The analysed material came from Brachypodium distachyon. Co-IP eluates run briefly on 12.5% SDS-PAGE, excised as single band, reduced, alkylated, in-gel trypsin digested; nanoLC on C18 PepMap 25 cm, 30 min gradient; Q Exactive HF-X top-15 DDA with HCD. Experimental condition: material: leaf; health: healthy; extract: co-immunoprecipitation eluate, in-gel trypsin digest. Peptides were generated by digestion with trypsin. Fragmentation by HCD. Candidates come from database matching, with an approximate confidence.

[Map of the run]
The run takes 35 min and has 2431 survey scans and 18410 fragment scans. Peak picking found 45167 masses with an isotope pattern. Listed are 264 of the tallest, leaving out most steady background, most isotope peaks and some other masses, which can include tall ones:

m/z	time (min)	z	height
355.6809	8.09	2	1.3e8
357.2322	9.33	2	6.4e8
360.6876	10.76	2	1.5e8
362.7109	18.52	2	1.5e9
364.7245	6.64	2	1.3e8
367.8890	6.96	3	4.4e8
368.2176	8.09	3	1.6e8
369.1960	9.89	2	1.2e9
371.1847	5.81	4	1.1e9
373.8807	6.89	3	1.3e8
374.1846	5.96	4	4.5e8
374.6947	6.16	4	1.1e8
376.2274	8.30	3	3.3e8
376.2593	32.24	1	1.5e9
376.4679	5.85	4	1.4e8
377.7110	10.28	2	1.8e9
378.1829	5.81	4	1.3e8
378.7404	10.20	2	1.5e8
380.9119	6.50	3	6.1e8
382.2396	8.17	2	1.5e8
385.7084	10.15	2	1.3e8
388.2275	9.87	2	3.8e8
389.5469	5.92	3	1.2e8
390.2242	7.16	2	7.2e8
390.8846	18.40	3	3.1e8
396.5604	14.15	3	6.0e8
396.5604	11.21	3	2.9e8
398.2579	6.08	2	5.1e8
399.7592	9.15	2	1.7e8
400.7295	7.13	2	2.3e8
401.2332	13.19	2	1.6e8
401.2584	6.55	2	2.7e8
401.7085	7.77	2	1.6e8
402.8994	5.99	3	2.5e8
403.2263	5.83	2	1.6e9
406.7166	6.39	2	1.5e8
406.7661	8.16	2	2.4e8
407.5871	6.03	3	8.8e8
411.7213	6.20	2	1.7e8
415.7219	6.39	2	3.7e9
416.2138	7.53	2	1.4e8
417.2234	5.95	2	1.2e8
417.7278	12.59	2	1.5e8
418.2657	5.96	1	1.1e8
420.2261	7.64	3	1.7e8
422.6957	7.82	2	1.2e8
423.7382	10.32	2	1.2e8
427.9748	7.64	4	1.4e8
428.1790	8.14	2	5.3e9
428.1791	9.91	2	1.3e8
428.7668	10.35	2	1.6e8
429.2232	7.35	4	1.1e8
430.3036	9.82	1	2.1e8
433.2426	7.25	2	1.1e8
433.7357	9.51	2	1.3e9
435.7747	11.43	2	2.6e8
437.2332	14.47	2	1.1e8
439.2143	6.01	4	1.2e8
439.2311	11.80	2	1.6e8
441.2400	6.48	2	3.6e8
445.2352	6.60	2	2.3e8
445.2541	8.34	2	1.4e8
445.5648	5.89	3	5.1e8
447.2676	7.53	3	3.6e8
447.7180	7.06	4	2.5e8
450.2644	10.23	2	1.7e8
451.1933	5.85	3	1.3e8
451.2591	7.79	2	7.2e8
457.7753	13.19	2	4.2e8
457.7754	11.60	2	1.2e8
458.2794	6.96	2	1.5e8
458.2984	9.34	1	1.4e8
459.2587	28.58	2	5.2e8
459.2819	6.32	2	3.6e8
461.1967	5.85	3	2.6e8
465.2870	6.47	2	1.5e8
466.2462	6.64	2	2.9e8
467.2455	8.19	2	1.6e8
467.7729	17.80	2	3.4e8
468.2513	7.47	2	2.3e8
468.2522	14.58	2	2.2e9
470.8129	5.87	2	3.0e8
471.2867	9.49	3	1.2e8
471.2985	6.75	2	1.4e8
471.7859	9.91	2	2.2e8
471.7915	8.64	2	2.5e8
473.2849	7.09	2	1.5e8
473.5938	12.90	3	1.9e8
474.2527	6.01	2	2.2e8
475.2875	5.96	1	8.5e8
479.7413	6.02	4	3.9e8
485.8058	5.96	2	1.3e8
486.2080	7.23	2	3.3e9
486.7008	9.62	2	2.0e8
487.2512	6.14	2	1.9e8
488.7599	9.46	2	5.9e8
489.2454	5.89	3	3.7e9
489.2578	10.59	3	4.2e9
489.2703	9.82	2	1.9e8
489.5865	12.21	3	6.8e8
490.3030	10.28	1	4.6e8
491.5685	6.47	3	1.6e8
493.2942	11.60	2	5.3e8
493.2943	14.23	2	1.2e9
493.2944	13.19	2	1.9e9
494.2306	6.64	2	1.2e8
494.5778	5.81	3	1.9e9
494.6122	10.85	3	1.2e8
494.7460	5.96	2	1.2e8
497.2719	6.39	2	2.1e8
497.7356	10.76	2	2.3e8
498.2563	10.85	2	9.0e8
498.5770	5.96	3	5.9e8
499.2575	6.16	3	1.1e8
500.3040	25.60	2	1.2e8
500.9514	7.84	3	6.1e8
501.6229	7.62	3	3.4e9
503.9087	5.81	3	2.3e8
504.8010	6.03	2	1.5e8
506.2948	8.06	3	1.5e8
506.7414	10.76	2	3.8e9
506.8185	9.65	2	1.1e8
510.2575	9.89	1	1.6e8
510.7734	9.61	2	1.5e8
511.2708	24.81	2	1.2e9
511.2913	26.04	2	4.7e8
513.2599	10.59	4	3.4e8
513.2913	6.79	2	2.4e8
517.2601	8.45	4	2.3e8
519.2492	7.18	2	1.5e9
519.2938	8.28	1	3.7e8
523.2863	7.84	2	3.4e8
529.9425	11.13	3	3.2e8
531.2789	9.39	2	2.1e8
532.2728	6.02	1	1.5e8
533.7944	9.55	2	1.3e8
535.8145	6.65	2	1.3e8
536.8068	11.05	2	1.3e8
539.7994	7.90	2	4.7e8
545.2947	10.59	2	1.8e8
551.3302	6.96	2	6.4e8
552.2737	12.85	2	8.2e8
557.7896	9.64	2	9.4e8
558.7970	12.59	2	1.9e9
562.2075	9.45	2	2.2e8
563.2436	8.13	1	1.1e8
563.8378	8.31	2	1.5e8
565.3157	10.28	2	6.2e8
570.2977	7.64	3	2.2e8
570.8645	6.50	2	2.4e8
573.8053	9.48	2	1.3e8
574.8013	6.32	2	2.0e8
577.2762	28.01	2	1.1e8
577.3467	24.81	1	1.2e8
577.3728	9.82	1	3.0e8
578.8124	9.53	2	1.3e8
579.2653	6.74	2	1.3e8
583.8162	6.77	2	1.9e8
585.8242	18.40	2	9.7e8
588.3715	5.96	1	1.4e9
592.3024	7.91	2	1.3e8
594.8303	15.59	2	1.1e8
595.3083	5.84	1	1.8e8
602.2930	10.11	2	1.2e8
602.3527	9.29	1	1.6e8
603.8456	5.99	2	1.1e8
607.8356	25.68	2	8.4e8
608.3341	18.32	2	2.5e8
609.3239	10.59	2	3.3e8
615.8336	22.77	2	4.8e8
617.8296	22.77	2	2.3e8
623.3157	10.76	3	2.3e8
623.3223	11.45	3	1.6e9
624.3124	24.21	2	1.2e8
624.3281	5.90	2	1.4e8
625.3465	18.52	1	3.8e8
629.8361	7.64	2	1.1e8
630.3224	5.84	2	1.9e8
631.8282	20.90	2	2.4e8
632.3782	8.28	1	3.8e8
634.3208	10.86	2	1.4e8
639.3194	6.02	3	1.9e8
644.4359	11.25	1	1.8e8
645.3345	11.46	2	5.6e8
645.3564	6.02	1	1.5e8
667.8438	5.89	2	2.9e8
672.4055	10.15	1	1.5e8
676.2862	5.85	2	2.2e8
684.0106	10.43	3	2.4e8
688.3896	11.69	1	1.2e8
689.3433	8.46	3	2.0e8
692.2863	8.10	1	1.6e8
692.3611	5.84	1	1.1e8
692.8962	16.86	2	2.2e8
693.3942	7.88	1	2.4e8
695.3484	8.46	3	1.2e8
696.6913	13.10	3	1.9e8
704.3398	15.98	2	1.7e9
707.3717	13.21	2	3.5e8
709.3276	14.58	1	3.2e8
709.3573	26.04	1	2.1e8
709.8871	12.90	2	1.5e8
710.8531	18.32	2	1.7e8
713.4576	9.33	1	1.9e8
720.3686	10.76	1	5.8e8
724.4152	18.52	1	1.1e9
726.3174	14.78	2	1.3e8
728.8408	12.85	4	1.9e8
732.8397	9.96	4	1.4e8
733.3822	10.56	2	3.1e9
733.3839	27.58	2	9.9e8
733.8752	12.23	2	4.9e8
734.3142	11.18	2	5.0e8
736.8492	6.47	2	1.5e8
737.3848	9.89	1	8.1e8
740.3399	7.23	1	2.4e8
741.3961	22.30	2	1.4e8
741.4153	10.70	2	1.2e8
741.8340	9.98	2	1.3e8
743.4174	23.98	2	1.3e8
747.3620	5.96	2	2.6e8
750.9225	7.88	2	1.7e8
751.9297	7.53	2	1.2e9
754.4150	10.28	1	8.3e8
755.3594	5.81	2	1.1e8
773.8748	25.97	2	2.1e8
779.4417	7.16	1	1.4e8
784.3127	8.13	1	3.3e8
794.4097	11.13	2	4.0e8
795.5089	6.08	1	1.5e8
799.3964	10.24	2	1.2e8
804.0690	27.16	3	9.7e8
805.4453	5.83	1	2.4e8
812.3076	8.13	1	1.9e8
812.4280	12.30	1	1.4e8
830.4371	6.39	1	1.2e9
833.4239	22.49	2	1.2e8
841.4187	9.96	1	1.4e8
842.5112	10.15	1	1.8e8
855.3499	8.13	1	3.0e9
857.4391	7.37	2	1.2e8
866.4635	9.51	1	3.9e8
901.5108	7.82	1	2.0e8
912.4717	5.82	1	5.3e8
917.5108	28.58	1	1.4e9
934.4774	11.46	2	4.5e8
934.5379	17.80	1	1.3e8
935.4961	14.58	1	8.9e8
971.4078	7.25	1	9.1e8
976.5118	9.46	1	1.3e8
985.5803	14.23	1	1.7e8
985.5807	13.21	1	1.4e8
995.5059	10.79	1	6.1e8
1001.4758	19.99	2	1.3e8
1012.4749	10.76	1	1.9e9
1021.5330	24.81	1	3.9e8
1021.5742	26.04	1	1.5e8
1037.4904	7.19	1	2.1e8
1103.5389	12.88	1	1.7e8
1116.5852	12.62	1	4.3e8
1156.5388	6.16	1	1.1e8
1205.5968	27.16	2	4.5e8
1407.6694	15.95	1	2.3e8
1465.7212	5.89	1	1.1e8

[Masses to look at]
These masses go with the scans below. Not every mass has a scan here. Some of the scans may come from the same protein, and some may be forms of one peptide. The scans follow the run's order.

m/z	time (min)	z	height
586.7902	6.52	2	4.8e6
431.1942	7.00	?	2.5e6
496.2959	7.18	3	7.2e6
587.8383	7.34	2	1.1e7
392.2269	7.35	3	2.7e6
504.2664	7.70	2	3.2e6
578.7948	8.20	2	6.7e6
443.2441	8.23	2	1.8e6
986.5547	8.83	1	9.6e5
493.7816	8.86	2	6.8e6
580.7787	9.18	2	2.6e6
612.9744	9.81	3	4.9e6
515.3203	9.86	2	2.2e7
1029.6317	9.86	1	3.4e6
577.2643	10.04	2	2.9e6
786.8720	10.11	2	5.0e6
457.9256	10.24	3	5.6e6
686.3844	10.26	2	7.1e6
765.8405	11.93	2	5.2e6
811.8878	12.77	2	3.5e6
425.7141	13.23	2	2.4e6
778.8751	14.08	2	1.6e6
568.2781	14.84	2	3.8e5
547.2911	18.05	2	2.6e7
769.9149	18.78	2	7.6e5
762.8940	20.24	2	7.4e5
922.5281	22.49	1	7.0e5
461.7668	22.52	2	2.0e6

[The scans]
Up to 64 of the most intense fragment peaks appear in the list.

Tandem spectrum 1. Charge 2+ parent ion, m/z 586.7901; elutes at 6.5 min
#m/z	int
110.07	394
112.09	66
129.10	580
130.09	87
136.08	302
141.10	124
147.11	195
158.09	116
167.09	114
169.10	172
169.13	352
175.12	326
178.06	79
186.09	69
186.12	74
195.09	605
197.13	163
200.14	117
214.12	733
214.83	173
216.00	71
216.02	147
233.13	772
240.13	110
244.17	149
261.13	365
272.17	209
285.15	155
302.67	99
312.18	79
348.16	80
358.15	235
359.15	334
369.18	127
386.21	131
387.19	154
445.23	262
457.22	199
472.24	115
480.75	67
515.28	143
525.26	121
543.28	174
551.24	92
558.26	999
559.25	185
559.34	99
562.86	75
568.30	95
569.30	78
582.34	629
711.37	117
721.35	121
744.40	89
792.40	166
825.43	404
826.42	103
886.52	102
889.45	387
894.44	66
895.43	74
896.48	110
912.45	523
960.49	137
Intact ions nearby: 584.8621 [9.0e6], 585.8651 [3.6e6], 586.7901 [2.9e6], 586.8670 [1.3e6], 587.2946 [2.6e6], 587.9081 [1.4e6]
Peptide call: M[+15.9949]LSNEPVNPR [99%]
Fragment assignments: 112.09 is imm R-NH3 | 158.09 is y1-NH3 | 175.12 is y1 | 197.13 is b2-CH4SO | 233.13 is a2 | 261.13 is b2 | 272.17 is y2 | 348.16 is b3 | 386.21 is y3 | 582.34 is y5 | 711.37 is y6 | 894.44 is y8-H2O | 895.43 is y8-NH3 | 912.45 is y8

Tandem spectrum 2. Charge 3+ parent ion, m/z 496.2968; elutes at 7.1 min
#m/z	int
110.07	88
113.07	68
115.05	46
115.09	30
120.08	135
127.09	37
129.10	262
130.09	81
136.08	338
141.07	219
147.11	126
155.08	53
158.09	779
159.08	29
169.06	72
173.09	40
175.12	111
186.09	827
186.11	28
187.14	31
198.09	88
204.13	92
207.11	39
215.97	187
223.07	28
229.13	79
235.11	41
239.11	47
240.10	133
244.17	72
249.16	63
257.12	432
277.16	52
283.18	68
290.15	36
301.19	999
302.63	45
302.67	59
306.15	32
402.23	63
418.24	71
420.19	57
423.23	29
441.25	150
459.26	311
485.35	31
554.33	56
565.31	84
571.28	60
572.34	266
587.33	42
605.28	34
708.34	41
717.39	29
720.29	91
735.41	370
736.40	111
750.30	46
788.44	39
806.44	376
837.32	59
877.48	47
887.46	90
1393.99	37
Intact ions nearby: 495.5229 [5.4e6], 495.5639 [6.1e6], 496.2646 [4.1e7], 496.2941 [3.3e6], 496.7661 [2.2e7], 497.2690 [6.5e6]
Peptide call: no confident match

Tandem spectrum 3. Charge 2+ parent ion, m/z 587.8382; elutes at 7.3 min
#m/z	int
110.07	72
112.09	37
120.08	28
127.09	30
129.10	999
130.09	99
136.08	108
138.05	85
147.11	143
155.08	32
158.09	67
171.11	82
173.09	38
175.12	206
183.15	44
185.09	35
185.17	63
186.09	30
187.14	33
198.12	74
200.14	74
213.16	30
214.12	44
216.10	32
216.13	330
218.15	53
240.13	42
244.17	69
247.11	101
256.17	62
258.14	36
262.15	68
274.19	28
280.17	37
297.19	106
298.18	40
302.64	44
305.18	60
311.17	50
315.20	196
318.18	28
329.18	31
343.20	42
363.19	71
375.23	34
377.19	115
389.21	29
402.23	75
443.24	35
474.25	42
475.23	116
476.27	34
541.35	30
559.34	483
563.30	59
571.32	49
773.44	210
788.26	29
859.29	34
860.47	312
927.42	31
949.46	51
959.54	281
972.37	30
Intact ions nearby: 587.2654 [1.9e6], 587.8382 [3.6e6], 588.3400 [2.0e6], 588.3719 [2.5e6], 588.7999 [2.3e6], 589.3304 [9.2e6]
Peptide call: SKVSPLSLSEK [99%]
Fragment assignments: 129.10 is y1-H2O | 130.09 is y1-NH3 | 147.11 is y1 | 198.12 is b2-H2O | 216.13 is b2 | 258.14 is y2-H2O | 297.19 is b3-H2O | 298.18 is b3-NH3 | 315.20 is b3 | 363.19 is y3 | 402.23 is b4 | 476.27 is y4 | 563.30 is y5 | 773.44 is y7 | 860.47 is y8 | 959.54 is y9

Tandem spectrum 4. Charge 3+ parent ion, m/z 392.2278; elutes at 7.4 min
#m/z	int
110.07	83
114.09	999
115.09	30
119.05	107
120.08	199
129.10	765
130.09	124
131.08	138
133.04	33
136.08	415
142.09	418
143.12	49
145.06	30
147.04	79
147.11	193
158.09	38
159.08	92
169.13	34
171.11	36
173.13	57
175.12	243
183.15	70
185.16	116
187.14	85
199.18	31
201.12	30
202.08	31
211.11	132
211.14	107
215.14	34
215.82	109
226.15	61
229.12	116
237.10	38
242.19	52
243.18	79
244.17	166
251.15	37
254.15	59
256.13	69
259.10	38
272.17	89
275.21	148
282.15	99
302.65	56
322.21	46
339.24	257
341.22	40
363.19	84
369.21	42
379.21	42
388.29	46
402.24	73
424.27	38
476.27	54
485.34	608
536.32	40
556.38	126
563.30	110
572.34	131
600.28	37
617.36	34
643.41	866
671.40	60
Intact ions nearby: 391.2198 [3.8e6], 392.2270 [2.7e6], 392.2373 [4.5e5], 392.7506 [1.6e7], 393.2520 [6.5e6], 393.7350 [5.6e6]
The same neutral mass as scan 3, at another charge and at about the same time. Shared peaks include that scan's b4, y1, y3, y4 and y5.
Peptide call: SKVSPLSLSEK [90%]
Fragment assignments: 129.10 is y1-H2O | 130.09 is y1-NH3 | 147.11 is y1 | 363.19 is y3 | 402.24 is b4 | 476.27 is y4 | 563.30 is y5

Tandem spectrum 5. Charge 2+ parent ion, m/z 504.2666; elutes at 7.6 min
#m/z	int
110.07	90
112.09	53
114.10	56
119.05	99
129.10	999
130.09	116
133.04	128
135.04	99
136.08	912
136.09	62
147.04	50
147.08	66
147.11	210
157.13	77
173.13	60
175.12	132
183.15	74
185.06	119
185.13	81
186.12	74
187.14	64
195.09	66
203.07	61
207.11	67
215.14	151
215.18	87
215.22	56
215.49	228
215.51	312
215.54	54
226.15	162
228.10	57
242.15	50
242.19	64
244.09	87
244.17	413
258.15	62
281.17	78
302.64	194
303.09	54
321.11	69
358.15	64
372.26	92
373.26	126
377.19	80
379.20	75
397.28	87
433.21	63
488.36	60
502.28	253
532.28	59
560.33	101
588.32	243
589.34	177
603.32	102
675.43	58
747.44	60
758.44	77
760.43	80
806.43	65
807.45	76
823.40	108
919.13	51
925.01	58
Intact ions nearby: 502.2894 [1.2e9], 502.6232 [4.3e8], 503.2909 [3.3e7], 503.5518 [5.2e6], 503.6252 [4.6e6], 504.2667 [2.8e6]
Peptide call: IAGYAVSGGGR [80%] or anything else [20%]
Fragment assignments: 112.09 is imm R-NH3 | 136.08 is imm Y | 157.13 is a2 | 175.12 is y1 | 185.13 is b2 | 242.15 is b3 | 433.21 is y5 | 532.28 is y6 | 603.32 is y7 | 823.40 is y9

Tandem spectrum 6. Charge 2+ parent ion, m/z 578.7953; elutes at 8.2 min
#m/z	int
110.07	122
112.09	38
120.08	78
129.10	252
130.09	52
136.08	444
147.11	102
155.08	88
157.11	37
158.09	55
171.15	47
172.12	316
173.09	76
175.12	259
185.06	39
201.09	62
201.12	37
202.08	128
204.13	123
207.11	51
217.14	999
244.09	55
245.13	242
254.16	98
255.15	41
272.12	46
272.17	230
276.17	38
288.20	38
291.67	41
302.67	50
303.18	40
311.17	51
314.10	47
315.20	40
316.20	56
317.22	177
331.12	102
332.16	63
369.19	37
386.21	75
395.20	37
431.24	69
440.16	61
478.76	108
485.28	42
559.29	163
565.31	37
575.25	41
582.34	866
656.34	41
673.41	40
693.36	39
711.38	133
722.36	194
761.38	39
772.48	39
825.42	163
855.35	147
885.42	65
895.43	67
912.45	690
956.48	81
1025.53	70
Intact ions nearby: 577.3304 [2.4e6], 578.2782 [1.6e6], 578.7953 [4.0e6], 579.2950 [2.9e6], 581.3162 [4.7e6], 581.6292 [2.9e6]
Against scan 1, the neutral mass is about 15.99 Da lighter. Recurring here: scan 1's y1, y2, y3, y5, y6 and y8. Shifted by that mass: that scan's b2 to 245.13, b3 to 332.16.
Peptide call: MLSNEPVNPR [99%]
Fragment assignments: 112.09 is imm R-NH3 | 157.11 is y1-H2O | 158.09 is y1-NH3 | 175.12 is y1 | 201.12 is int(LS) | 202.08 is int(SN) | 217.14 is a2 | 244.09 is int(NE) | 245.13 is b2 | 254.16 is y2-H2O | 255.15 is y2-NH3 | 272.17 is y2 | 291.67 is y5^2 | 331.12 is int(SNE) | 332.16 is b3 | 369.19 is y3-NH3 | 386.21 is y3 | 485.28 is y4 | 565.31 is y5-NH3 | 575.25 is b5 | 582.34 is y5 | 693.36 is y6-H2O | 711.38 is y6 | 825.42 is y7 | 885.42 is b8 | 895.43 is y8-NH3 | 912.45 is y8 | 1025.53 is y9
Likely also present: EAAYYQQGAR (2+, m/z 578.77): 201.09 is b2 | 272.12 is b3 | 303.18 is y3 | 431.24 is y4 | 559.29 is y5 | 722.36 is y6

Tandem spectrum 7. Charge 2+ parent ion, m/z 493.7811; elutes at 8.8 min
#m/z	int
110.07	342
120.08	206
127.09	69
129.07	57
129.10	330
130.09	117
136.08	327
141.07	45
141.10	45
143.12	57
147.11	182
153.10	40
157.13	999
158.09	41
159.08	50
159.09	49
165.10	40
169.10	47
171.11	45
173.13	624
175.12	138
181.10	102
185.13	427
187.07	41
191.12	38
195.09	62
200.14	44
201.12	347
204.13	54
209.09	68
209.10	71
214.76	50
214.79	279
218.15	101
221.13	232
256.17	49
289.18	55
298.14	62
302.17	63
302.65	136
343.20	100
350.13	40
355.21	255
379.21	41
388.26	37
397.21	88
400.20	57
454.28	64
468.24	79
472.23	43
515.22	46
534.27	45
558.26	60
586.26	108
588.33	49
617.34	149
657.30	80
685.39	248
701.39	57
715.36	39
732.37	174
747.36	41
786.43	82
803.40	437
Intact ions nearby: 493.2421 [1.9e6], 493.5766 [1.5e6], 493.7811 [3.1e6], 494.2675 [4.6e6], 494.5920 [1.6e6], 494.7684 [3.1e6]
Peptide call: SLTPAEVAAK [99%]
Fragment assignments: 129.10 is y1-H2O | 130.09 is y1-NH3 | 147.11 is y1 | 173.13 is a2 | 200.14 is y2-H2O | 201.12 is b2 | 218.15 is y2 | 289.18 is y3 | 298.14 is int(PAE) | 302.17 is b3 | 343.20 is y7^2 | 388.26 is y4 | 397.21 is int(PAEV) | 468.24 is int(PAEVA) | 588.33 is y6 | 685.39 is y7 | 786.43 is y8

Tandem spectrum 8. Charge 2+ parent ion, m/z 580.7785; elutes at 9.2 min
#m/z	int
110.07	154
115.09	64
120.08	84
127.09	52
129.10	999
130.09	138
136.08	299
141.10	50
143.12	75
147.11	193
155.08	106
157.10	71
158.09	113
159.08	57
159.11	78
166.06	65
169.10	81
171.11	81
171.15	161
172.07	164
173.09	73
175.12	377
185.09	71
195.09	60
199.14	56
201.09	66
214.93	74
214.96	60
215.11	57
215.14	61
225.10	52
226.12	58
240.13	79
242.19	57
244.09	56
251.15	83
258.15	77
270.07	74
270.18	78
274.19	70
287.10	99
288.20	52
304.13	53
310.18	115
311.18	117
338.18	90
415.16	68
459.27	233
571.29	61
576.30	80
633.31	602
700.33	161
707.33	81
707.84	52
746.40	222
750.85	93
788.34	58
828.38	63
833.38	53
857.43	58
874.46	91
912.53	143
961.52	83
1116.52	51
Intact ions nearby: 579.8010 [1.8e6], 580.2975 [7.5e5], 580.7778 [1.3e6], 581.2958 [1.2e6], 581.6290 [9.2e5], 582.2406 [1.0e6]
Peptide call: NGDQLGGC[+57.0215]ALR [99%]
Fragment assignments: 158.09 is y1-NH3 | 172.07 is b2 | 175.12 is y1 | 270.07 is b3-NH3 | 287.10 is b3 | 288.20 is y2 | 415.16 is b4 | 576.30 is y5 | 633.31 is y6 | 746.40 is y7 | 857.43 is y8-NH3 | 874.46 is y8

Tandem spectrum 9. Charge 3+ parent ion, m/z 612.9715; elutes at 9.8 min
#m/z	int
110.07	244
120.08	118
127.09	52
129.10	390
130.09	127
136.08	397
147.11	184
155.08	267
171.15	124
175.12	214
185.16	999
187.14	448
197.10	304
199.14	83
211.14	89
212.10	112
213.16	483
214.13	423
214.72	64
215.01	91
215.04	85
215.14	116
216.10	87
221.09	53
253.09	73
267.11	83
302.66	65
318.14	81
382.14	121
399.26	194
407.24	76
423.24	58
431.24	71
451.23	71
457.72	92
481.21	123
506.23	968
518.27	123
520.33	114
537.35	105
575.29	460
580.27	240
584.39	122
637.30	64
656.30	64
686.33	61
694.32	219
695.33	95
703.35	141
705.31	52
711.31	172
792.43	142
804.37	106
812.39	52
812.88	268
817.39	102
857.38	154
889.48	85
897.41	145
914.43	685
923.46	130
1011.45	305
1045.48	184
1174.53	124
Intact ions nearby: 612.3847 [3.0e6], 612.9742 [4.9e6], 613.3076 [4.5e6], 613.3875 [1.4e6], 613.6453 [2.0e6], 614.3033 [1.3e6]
Peptide call: IVVVDHEMPNQGSQQR [99%]
Fragment assignments: 110.07 is imm H | 171.15 is int(VV-CO) | 175.12 is y1 | 185.16 is a2 | 199.14 is int(VV) | 212.10 is int(PN) | 213.16 is b2 | 216.10 is int(SQ) | 253.09 is int(DH) | 267.11 is int(HE) | 382.14 is int(DHE) | 431.24 is y3 | 451.23 is int(VVDH) | 457.72 is y8^2 | 481.21 is int(VDHE) | 518.27 is y4 | 575.29 is y5 | 656.30 is y11^2 | 686.33 is y6-NH3 | 695.33 is b13-NH3^2 | 703.35 is y6 | 705.31 is y12-NH3^2 | 792.43 is b7 | 804.37 is y14-NH3^2 | 812.88 is y14^2 | 817.39 is y7 | 897.41 is y8-NH3 | 914.43 is y8 | 923.46 is b8 | 1045.48 is y9 | 1174.53 is y10

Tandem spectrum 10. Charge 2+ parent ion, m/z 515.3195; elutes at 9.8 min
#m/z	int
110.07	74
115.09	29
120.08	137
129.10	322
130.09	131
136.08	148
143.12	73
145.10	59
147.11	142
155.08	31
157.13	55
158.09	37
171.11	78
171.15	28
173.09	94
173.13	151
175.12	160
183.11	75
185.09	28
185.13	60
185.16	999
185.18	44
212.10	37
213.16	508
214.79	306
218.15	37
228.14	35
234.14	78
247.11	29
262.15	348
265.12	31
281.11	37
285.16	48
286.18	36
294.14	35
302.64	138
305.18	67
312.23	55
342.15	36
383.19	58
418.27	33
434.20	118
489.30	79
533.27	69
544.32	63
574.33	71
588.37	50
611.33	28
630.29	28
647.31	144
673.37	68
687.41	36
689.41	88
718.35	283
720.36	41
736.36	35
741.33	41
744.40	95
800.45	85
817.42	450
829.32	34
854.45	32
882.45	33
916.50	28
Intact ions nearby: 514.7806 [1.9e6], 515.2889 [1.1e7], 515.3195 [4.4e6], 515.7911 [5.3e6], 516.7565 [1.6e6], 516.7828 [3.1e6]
Peptide call: IVQTVALASK [99%]
Fragment assignments: 129.10 is y1-H2O | 130.09 is y1-NH3 | 147.11 is y1 | 185.16 is a2 | 213.16 is b2 | 234.14 is y2 | 286.18 is y6-NH3^2 | 305.18 is y3 | 418.27 is y4 | 489.30 is y5 | 588.37 is y6 | 689.41 is y7 | 800.45 is y8-NH3

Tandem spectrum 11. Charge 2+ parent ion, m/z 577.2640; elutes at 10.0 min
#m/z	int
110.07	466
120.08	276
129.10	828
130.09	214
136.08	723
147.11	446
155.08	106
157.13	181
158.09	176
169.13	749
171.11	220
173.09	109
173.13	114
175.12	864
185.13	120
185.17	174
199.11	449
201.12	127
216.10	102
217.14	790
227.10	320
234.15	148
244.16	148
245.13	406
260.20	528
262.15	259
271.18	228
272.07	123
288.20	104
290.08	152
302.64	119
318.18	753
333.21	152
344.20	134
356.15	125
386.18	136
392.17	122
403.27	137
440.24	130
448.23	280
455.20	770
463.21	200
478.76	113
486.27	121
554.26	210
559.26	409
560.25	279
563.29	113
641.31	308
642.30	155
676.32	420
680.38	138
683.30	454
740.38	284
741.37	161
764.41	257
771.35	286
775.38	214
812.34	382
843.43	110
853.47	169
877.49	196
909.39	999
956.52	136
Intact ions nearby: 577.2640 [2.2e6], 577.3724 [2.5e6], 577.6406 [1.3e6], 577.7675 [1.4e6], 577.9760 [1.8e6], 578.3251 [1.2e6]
Peptide call: IMPEEYESR [99%]
Fragment assignments: 136.08 is imm Y | 158.09 is y1-NH3 | 175.12 is y1 | 217.14 is a2 | 245.13 is b2 | 262.15 is y2 | 356.15 is int(PEE) | 455.20 is y7^2 | 554.26 is y4 | 683.30 is y5 | 812.34 is y6 | 909.39 is y7
Likely also present: LAVHSGAAGIIVSNHGAR (3+, m/z 577.32): 185.13 is b2 | 440.24 is y4 | 641.31 is y6 | 740.38 is y7 | 764.41 is b9 | 853.47 is y8 | 877.49 is b10

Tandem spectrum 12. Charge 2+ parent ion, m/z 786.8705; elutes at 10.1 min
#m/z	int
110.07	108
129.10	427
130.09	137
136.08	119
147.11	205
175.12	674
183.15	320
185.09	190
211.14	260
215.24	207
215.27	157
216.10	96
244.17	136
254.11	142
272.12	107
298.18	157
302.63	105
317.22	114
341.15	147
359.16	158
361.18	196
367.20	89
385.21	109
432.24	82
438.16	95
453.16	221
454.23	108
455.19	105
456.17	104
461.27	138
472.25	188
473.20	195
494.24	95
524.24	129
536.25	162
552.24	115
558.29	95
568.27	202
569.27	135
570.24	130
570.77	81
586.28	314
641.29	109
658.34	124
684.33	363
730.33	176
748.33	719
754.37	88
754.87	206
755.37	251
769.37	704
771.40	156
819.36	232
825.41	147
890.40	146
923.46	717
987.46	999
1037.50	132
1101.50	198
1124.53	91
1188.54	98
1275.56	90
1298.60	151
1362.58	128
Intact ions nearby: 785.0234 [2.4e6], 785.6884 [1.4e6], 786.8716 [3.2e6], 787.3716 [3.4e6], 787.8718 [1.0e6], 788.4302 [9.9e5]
Peptide call: LPSSSNPAAPDM[+15.9949]VDR [99%]
Fragment assignments: 175.12 is y1 | 183.15 is a2 | 185.09 is int(PS) | 211.14 is b2 | 254.11 is int(PSS-H2O) | 272.12 is int(PSS) | 298.18 is b3 | 359.16 is int(PSSS) | 367.20 is b4-H2O | 385.21 is b4 | 454.23 is b5-H2O | 472.25 is y4-CH4SO | 494.24 is y9^2 | 536.25 is y4 | 558.29 is a6 | 568.27 is b6-H2O | 569.27 is b6-NH3 | 586.28 is b6 | 684.33 is y6-CH4SO | 730.33 is y14^2 | 748.33 is y6 | 754.37 is b8 | 754.87 is p-CH4SO^2 | 755.37 is y7-CH4SO | 819.36 is y7 | 825.41 is b9 | 890.40 is y8 | 923.46 is y9-CH4SO | 987.46 is y9 | 1037.50 is b11 | 1101.50 is y10 | 1124.53 is y11-CH4SO | 1188.54 is y11 | 1275.56 is y12 | 1298.60 is y13-CH4SO | 1362.58 is y13

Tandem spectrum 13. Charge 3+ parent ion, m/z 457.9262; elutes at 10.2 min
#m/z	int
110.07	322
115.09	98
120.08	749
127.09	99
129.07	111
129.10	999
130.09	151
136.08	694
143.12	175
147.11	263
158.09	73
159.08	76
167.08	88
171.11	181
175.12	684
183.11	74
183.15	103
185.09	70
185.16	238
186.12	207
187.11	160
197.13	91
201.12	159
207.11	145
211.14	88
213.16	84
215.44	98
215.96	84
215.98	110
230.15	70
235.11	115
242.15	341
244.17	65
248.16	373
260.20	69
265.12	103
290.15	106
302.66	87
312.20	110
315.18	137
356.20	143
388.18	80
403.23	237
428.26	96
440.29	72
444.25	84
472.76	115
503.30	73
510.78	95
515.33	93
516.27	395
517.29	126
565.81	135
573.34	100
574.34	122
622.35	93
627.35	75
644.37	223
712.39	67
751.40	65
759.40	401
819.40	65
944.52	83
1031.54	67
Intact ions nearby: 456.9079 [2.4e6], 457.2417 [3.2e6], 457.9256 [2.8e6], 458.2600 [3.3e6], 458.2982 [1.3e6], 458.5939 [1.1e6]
Peptide call: AGLVSGKDQIIDR [99%]
Fragment assignments: 129.07 is b2 | 158.09 is y1-NH3 | 175.12 is y1 | 242.15 is b3 | 290.15 is y2 | 388.18 is int(SGKD) | 403.23 is y3 | 444.25 is y7^2 | 472.76 is y8^2 | 516.27 is y9^2 | 565.81 is y10^2 | 622.35 is y11^2 | 627.35 is y5-NH3 | 644.37 is y5 | 759.40 is y6 | 944.52 is y8 | 1031.54 is y9

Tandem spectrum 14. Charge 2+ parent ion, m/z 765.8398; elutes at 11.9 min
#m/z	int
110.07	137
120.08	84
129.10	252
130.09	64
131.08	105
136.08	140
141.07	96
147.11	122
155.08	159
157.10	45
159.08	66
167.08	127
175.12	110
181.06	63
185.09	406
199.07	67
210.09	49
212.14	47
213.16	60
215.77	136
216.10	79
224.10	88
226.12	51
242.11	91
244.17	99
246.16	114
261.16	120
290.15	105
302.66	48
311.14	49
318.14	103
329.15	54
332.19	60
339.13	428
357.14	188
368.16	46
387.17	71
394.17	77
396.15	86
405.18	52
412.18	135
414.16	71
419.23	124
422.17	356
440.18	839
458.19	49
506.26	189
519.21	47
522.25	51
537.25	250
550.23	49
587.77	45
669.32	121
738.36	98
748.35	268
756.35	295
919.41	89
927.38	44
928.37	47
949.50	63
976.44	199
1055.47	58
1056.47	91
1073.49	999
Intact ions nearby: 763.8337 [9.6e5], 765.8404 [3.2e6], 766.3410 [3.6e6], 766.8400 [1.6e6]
Peptide call: [-17.0265]-QSGTTPGYSYSSANK [99%]
Fragment assignments: 129.10 is y1-H2O | 130.09 is y1-NH3 | 131.08 is int(GT-CO) | 136.08 is imm Y | 141.07 is int(GT-H2O) | 147.11 is y1 | 155.08 is int(PG) | 159.08 is int(GT) | 181.06 is b2-H2O | 199.07 is b2 | 261.16 is y2 | 318.14 is int(PGY) | 329.15 is a4 | 332.19 is y3 | 339.13 is b4-H2O | 357.14 is b4 | 405.18 is int(PGYS) | 414.16 is int(YSY) | 419.23 is y4 | 440.18 is b5-H2O | 458.19 is b5 | 506.26 is y5 | 537.25 is y10^2 | 587.77 is y11^2 | 669.32 is y6 | 756.35 is y7 | 919.41 is y8 | 976.44 is y9 | 1055.47 is y10-H2O | 1056.47 is y10-NH3 | 1073.49 is y10

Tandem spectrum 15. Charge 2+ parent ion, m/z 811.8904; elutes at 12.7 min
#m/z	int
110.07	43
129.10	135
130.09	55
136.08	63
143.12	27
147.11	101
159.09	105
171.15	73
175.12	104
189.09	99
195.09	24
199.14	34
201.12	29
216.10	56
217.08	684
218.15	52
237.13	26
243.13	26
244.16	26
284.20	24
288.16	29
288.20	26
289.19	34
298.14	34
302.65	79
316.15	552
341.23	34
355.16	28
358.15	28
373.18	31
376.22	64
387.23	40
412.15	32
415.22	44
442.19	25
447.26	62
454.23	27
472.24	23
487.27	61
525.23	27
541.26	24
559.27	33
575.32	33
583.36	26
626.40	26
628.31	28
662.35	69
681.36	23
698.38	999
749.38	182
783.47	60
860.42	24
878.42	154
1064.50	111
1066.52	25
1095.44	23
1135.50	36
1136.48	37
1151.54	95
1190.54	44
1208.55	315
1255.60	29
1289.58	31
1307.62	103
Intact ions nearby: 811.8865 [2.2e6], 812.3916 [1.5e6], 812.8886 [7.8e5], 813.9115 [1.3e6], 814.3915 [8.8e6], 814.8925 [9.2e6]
Peptide call: SEVVGSWESSQASAAK [99%]
Fragment assignments: 129.10 is y1-H2O | 130.09 is y1-NH3 | 147.11 is y1 | 159.09 is imm W | 171.15 is int(VV-CO) | 189.09 is a2 | 199.14 is int(VV) | 201.12 is y2-NH3 | 216.10 is int(SQ) | 217.08 is b2 | 218.15 is y2 | 288.16 is a3 | 289.19 is y3 | 298.14 is b3-H2O | 316.15 is b3 | 376.22 is y4 | 387.23 is a4 | 415.22 is b4 | 447.26 is y5 | 454.23 is b5-H2O | 472.24 is b5 | 541.26 is b6-H2O | 559.27 is b6 | 575.32 is y6 | 662.35 is y7 | 749.38 is y8 | 878.42 is y9 | 1064.50 is y10 | 1151.54 is y11 | 1190.54 is y12-H2O | 1208.55 is y12 | 1307.62 is y13

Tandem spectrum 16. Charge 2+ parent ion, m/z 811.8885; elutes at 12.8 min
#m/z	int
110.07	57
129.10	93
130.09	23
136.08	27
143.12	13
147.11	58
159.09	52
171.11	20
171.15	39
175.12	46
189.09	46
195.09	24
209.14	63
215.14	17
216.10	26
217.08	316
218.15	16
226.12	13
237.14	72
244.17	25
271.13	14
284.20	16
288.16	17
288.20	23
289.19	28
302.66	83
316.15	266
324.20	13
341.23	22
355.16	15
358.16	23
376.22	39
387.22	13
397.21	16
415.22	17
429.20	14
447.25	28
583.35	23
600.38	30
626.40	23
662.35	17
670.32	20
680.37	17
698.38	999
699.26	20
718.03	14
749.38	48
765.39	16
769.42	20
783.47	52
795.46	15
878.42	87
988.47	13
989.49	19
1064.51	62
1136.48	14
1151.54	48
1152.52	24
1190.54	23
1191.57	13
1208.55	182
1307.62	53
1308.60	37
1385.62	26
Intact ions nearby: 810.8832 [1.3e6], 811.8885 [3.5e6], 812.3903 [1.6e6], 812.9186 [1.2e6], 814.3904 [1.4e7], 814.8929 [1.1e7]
The same precursor as scan 15 and at about the same time. The peaks in common include that scan's y5, y7, y8, y9, y10, y11, y12 and y13.
Peptide call: SEVVGSWESSQASAAK [99%]
Fragment assignments: 129.10 is y1-H2O | 130.09 is y1-NH3 | 147.11 is y1 | 159.09 is imm W | 189.09 is a2 | 217.08 is b2 | 218.15 is y2 | 288.16 is a3 | 289.19 is y3 | 316.15 is b3 | 376.22 is y4 | 397.21 is b4-H2O | 415.22 is b4 | 447.25 is y5 | 662.35 is y7 | 749.38 is y8 | 878.42 is y9 | 1064.51 is y10 | 1151.54 is y11 | 1190.54 is y12-H2O | 1208.55 is y12 | 1307.62 is y13

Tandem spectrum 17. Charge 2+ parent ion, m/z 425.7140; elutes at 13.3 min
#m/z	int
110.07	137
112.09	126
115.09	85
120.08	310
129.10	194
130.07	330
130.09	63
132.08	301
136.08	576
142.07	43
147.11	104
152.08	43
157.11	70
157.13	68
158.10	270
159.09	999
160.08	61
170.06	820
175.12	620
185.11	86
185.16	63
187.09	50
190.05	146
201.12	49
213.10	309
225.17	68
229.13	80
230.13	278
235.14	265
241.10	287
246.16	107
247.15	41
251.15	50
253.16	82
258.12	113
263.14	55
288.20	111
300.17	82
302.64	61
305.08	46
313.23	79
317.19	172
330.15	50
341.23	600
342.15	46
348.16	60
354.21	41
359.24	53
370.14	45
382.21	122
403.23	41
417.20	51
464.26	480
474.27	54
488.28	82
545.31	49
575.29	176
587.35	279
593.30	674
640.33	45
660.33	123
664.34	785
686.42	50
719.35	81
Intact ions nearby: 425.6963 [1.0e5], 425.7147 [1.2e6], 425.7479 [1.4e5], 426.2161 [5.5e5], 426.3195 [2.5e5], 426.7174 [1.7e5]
Peptide call: WAEFAAR [99%]
Fragment assignments: 112.09 is imm R-NH3 | 120.08 is imm F | 157.11 is y1-H2O | 159.09 is imm W | 175.12 is y1 | 229.13 is y2-NH3 | 230.13 is a2 | 246.16 is y2 | 258.12 is b2 | 300.17 is y3-NH3 | 317.19 is y3 | 330.15 is int(AEF-H2O) | 348.16 is int(AEF) | 417.20 is p-NH3^2 | 464.26 is y4 | 575.29 is y5-H2O | 593.30 is y5 | 664.34 is y6

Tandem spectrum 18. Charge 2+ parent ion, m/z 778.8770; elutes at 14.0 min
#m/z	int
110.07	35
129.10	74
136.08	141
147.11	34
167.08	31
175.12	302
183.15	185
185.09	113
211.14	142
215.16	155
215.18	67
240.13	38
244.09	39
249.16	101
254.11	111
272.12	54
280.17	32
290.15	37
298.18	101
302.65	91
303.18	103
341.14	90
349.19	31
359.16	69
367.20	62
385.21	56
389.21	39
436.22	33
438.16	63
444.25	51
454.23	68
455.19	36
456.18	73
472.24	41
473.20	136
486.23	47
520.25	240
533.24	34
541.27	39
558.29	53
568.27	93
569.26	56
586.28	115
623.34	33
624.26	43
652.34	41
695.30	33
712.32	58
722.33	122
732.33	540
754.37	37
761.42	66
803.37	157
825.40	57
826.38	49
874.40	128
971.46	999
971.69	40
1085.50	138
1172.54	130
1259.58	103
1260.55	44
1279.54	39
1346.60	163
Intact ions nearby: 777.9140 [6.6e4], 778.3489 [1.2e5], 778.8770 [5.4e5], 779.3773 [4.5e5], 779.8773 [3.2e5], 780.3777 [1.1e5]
Relative to scan 12, the neutral mass is about 15.99 Da lighter. Recurring here: that scan's b2, b3, b4, b6, b8, b9 and y1. Moved by the same mass: that scan's y4 to 520.25, y6 to 732.33, y7 to 803.37, y8 to 874.40, y9 to 971.46.
Peptide call: LPSSSNPAAPDMVDR [99%]
Fragment assignments: 167.08 is int(PS-H2O) | 175.12 is y1 | 183.15 is a2 | 185.09 is int(PS) | 211.14 is b2 | 240.13 is int(PAA) | 254.11 is int(PSS-H2O) | 272.12 is int(PSS) | 280.17 is b3-H2O | 290.15 is y2 | 298.18 is b3 | 359.16 is int(PSSS) | 367.20 is b4-H2O | 385.21 is b4 | 389.21 is y3 | 444.25 is a5 | 454.23 is b5-H2O | 472.24 is b5 | 473.20 is int(PSSSN) | 486.23 is y9^2 | 520.25 is y4 | 558.29 is a6 | 568.27 is b6-H2O | 586.28 is b6 | 722.33 is y14^2 | 732.33 is y6 | 754.37 is b8 | 803.37 is y7 | 825.40 is b9 | 874.40 is y8 | 971.46 is y9 | 1085.50 is y10 | 1172.54 is y11 | 1346.60 is y13

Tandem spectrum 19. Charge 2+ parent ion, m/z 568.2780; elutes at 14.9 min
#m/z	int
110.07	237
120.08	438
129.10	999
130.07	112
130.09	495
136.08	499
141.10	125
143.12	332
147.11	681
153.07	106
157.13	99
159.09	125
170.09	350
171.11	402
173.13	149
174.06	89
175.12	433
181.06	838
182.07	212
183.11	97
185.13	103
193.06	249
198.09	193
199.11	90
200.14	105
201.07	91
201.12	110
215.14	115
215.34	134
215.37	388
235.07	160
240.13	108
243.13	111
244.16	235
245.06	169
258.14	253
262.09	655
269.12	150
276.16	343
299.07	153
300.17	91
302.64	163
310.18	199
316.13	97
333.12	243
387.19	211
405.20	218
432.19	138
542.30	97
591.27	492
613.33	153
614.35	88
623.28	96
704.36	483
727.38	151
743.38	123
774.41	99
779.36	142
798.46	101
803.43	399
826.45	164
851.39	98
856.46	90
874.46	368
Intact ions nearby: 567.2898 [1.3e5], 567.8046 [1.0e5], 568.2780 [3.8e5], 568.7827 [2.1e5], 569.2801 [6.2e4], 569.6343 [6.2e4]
Peptide call: NM[+15.9949]AVIWEEK [99%]
Fragment assignments: 129.10 is y1-H2O | 130.09 is y1-NH3 | 147.11 is y1 | 159.09 is imm W | 198.09 is b2-CH4SO | 245.06 is b2-NH3 | 258.14 is y2-H2O | 262.09 is b2 | 269.12 is b3-CH4SO | 276.16 is y2 | 333.12 is b3 | 387.19 is y3-H2O | 405.20 is y3 | 432.19 is b4 | 591.27 is y4 | 704.36 is y5 | 803.43 is y6 | 856.46 is y7-H2O | 874.46 is y7

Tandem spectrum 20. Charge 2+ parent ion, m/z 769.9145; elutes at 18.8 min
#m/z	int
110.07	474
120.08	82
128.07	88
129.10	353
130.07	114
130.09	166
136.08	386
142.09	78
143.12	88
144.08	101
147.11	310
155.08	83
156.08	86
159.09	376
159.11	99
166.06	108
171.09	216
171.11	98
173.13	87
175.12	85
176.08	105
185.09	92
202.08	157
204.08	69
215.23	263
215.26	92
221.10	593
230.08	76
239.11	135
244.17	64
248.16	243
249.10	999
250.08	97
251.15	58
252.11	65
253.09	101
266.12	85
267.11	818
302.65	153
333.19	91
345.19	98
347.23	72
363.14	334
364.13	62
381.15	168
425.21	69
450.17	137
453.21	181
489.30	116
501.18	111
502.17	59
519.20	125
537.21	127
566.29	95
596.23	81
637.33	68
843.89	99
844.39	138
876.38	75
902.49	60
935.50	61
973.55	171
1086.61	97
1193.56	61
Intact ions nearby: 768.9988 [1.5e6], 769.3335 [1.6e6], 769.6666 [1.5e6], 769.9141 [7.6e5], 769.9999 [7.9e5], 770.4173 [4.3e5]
Peptide call: TVDHLANAIDAAVTK [99%]
Fragment assignments: 110.07 is imm H | 129.10 is y1-H2O | 130.09 is y1-NH3 | 147.11 is y1 | 173.13 is a2 | 248.16 is y2 | 347.23 is y3 | 425.21 is a4 | 453.21 is b4 | 489.30 is y5 | 566.29 is b5 | 637.33 is b6 | 902.49 is y9 | 935.50 is b9 | 1086.61 is y11

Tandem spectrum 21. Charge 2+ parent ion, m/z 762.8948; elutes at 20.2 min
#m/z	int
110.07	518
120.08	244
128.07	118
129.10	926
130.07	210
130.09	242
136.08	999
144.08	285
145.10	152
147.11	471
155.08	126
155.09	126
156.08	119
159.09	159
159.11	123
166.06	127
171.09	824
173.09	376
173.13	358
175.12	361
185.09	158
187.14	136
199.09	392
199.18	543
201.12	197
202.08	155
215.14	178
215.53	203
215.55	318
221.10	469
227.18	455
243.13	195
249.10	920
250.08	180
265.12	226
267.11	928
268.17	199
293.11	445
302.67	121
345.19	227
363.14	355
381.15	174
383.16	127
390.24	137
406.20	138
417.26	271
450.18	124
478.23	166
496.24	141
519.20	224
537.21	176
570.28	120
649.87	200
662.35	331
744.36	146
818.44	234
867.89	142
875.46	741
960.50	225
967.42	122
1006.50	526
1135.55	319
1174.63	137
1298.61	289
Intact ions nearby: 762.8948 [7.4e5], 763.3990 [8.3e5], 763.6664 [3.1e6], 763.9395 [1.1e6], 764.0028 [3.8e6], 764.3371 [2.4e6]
Peptide call: ILYEMGGVSETVAR [99%]
Fragment assignments: 136.08 is imm Y | 175.12 is y1 | 199.18 is a2 | 227.18 is b2 | 390.24 is b3 | 406.20 is int(LYE) | 662.35 is y6 | 818.44 is y8 | 875.46 is y9 | 1006.50 is y10 | 1135.55 is y11 | 1298.61 is y12

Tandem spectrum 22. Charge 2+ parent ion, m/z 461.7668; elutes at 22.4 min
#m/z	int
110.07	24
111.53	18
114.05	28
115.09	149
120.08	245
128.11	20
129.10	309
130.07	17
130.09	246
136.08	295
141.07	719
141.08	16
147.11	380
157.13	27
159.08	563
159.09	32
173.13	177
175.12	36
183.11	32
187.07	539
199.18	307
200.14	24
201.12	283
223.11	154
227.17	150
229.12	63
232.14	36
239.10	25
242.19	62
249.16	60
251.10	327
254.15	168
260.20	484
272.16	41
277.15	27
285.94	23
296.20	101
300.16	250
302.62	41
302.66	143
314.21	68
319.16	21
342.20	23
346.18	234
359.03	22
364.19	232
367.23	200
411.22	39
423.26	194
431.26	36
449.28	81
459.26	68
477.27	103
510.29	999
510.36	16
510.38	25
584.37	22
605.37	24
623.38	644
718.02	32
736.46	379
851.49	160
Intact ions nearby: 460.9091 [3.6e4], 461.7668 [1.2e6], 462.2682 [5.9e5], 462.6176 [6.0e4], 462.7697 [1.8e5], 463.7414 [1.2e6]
Peptide call: ADLISYLK [99%]
Fragment assignments: 129.10 is y1-H2O | 130.09 is y1-NH3 | 136.08 is imm Y | 147.11 is y1 | 159.08 is a2 | 173.13 is int(IS-CO) | 183.11 is int(IS-H2O) | 187.07 is b2 | 199.18 is int(LI-CO) | 201.12 is int(IS) | 223.11 is int(SY-CO) | 227.17 is int(LI) | 229.12 is int(DL) | 242.19 is y2-H2O | 249.16 is int(YL-CO) | 251.10 is int(SY) | 260.20 is y2 | 272.16 is a3 | 277.15 is int(YL) | 296.20 is int(LIS-H2O) | 300.16 is b3 | 314.21 is int(LIS) | 342.20 is int(DLI) | 346.18 is int(ISY-H2O) | 364.19 is int(ISY) | 423.26 is y3 | 477.27 is int(LISY) | 510.29 is y4 | 623.38 is y5 | 736.46 is y6 | 851.49 is y7

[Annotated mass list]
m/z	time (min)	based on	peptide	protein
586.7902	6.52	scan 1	M[+15.9949]LSNEPVNPR	Phospholipase D (I1HCG5)
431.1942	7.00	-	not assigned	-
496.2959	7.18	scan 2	not assigned	-
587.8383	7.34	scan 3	SKVSPLSLSEK	rps14
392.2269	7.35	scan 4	SKVSPLSLSEK	rps14
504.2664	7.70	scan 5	IAGYAVSGGGR (uncertain)	Sulfite oxidase (I1I8W3), if the peptide is right
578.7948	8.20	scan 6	MLSNEPVNPR	Phospholipase D (I1HCG5)
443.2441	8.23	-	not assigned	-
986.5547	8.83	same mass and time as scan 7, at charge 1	SLTPAEVAAK	Caffeic acid O-methyltransferase (I1I1F5)
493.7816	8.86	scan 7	SLTPAEVAAK	Caffeic acid O-methyltransferase (I1I1F5)
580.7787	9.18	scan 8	NGDQLGGC[+57.0215]ALR	DUF3598 domain-containing protein (I1HA69)
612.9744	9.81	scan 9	IVVVDHEMPNQGSQQR	Phospholipase D (I1HCG5)
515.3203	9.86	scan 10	IVQTVALASK	DUF3598 domain-containing protein (I1HA69)
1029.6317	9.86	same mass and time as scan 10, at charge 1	IVQTVALASK	DUF3598 domain-containing protein (I1HA69)
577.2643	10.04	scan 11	IMPEEYESR	CBM20 domain-containing protein (I1HLG1)
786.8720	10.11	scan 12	LPSSSNPAAPDM[+15.9949]VDR	Caffeic acid O-methyltransferase (I1I1F5)
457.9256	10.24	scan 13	AGLVSGKDQIIDR	Phospholipase D (I1HCG5)
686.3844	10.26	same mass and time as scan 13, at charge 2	AGLVSGKDQIIDR	Phospholipase D (I1HCG5)
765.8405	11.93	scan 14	[-17.0265]-QSGTTPGYSYSSANK	Cytochrome c domain-containing protein (I1HJA9)
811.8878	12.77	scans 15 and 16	SEVVGSWESSQASAAK	DUF3598 domain-containing protein (I1HA69)
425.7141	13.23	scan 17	WAEFAAR	DUF3598 domain-containing protein (I1HA69)
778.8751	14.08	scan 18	LPSSSNPAAPDMVDR	Caffeic acid O-methyltransferase (I1I1F5)
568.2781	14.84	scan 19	NM[+15.9949]AVIWEEK	Cytochrome c domain-containing protein (I1HJA9)
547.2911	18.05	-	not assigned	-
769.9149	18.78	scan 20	TVDHLANAIDAAVTK	Aspartate aminotransferase (I1HRT4)
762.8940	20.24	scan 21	ILYEMGGVSETVAR	rpl16
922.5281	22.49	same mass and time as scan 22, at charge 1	ADLISYLK	Cytochrome c domain-containing protein (I1HJA9)
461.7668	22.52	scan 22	ADLISYLK	Cytochrome c domain-containing protein (I1HJA9)

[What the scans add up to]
- Scans 1, 6, 9 and 13: 3 peptides of Phospholipase D (LOC100826235, I1HCG5). These scans cover residues 69-78, 337-352 and 489-501 of its 811 residues.
- Scans 7, 12 and 18: 2 peptides of Caffeic acid O-methyltransferase (LOC100838607, I1I1F5). These scans cover residues 52-76 of its 360 residues.
- Scans 8, 10, 15, 16 and 17: 4 peptides of DUF3598 domain-containing protein (LOC100833038, I1HA69). These scans cover residues 85-91, 225-234, 256-266 and 279-294 of its 383 residues.
- Scans 14, 19 and 22: 3 peptides of Cytochrome c domain-containing protein (LOC100826967, I1HJA9). These scans cover residues 48-71 and 101-108 of its 113 residues.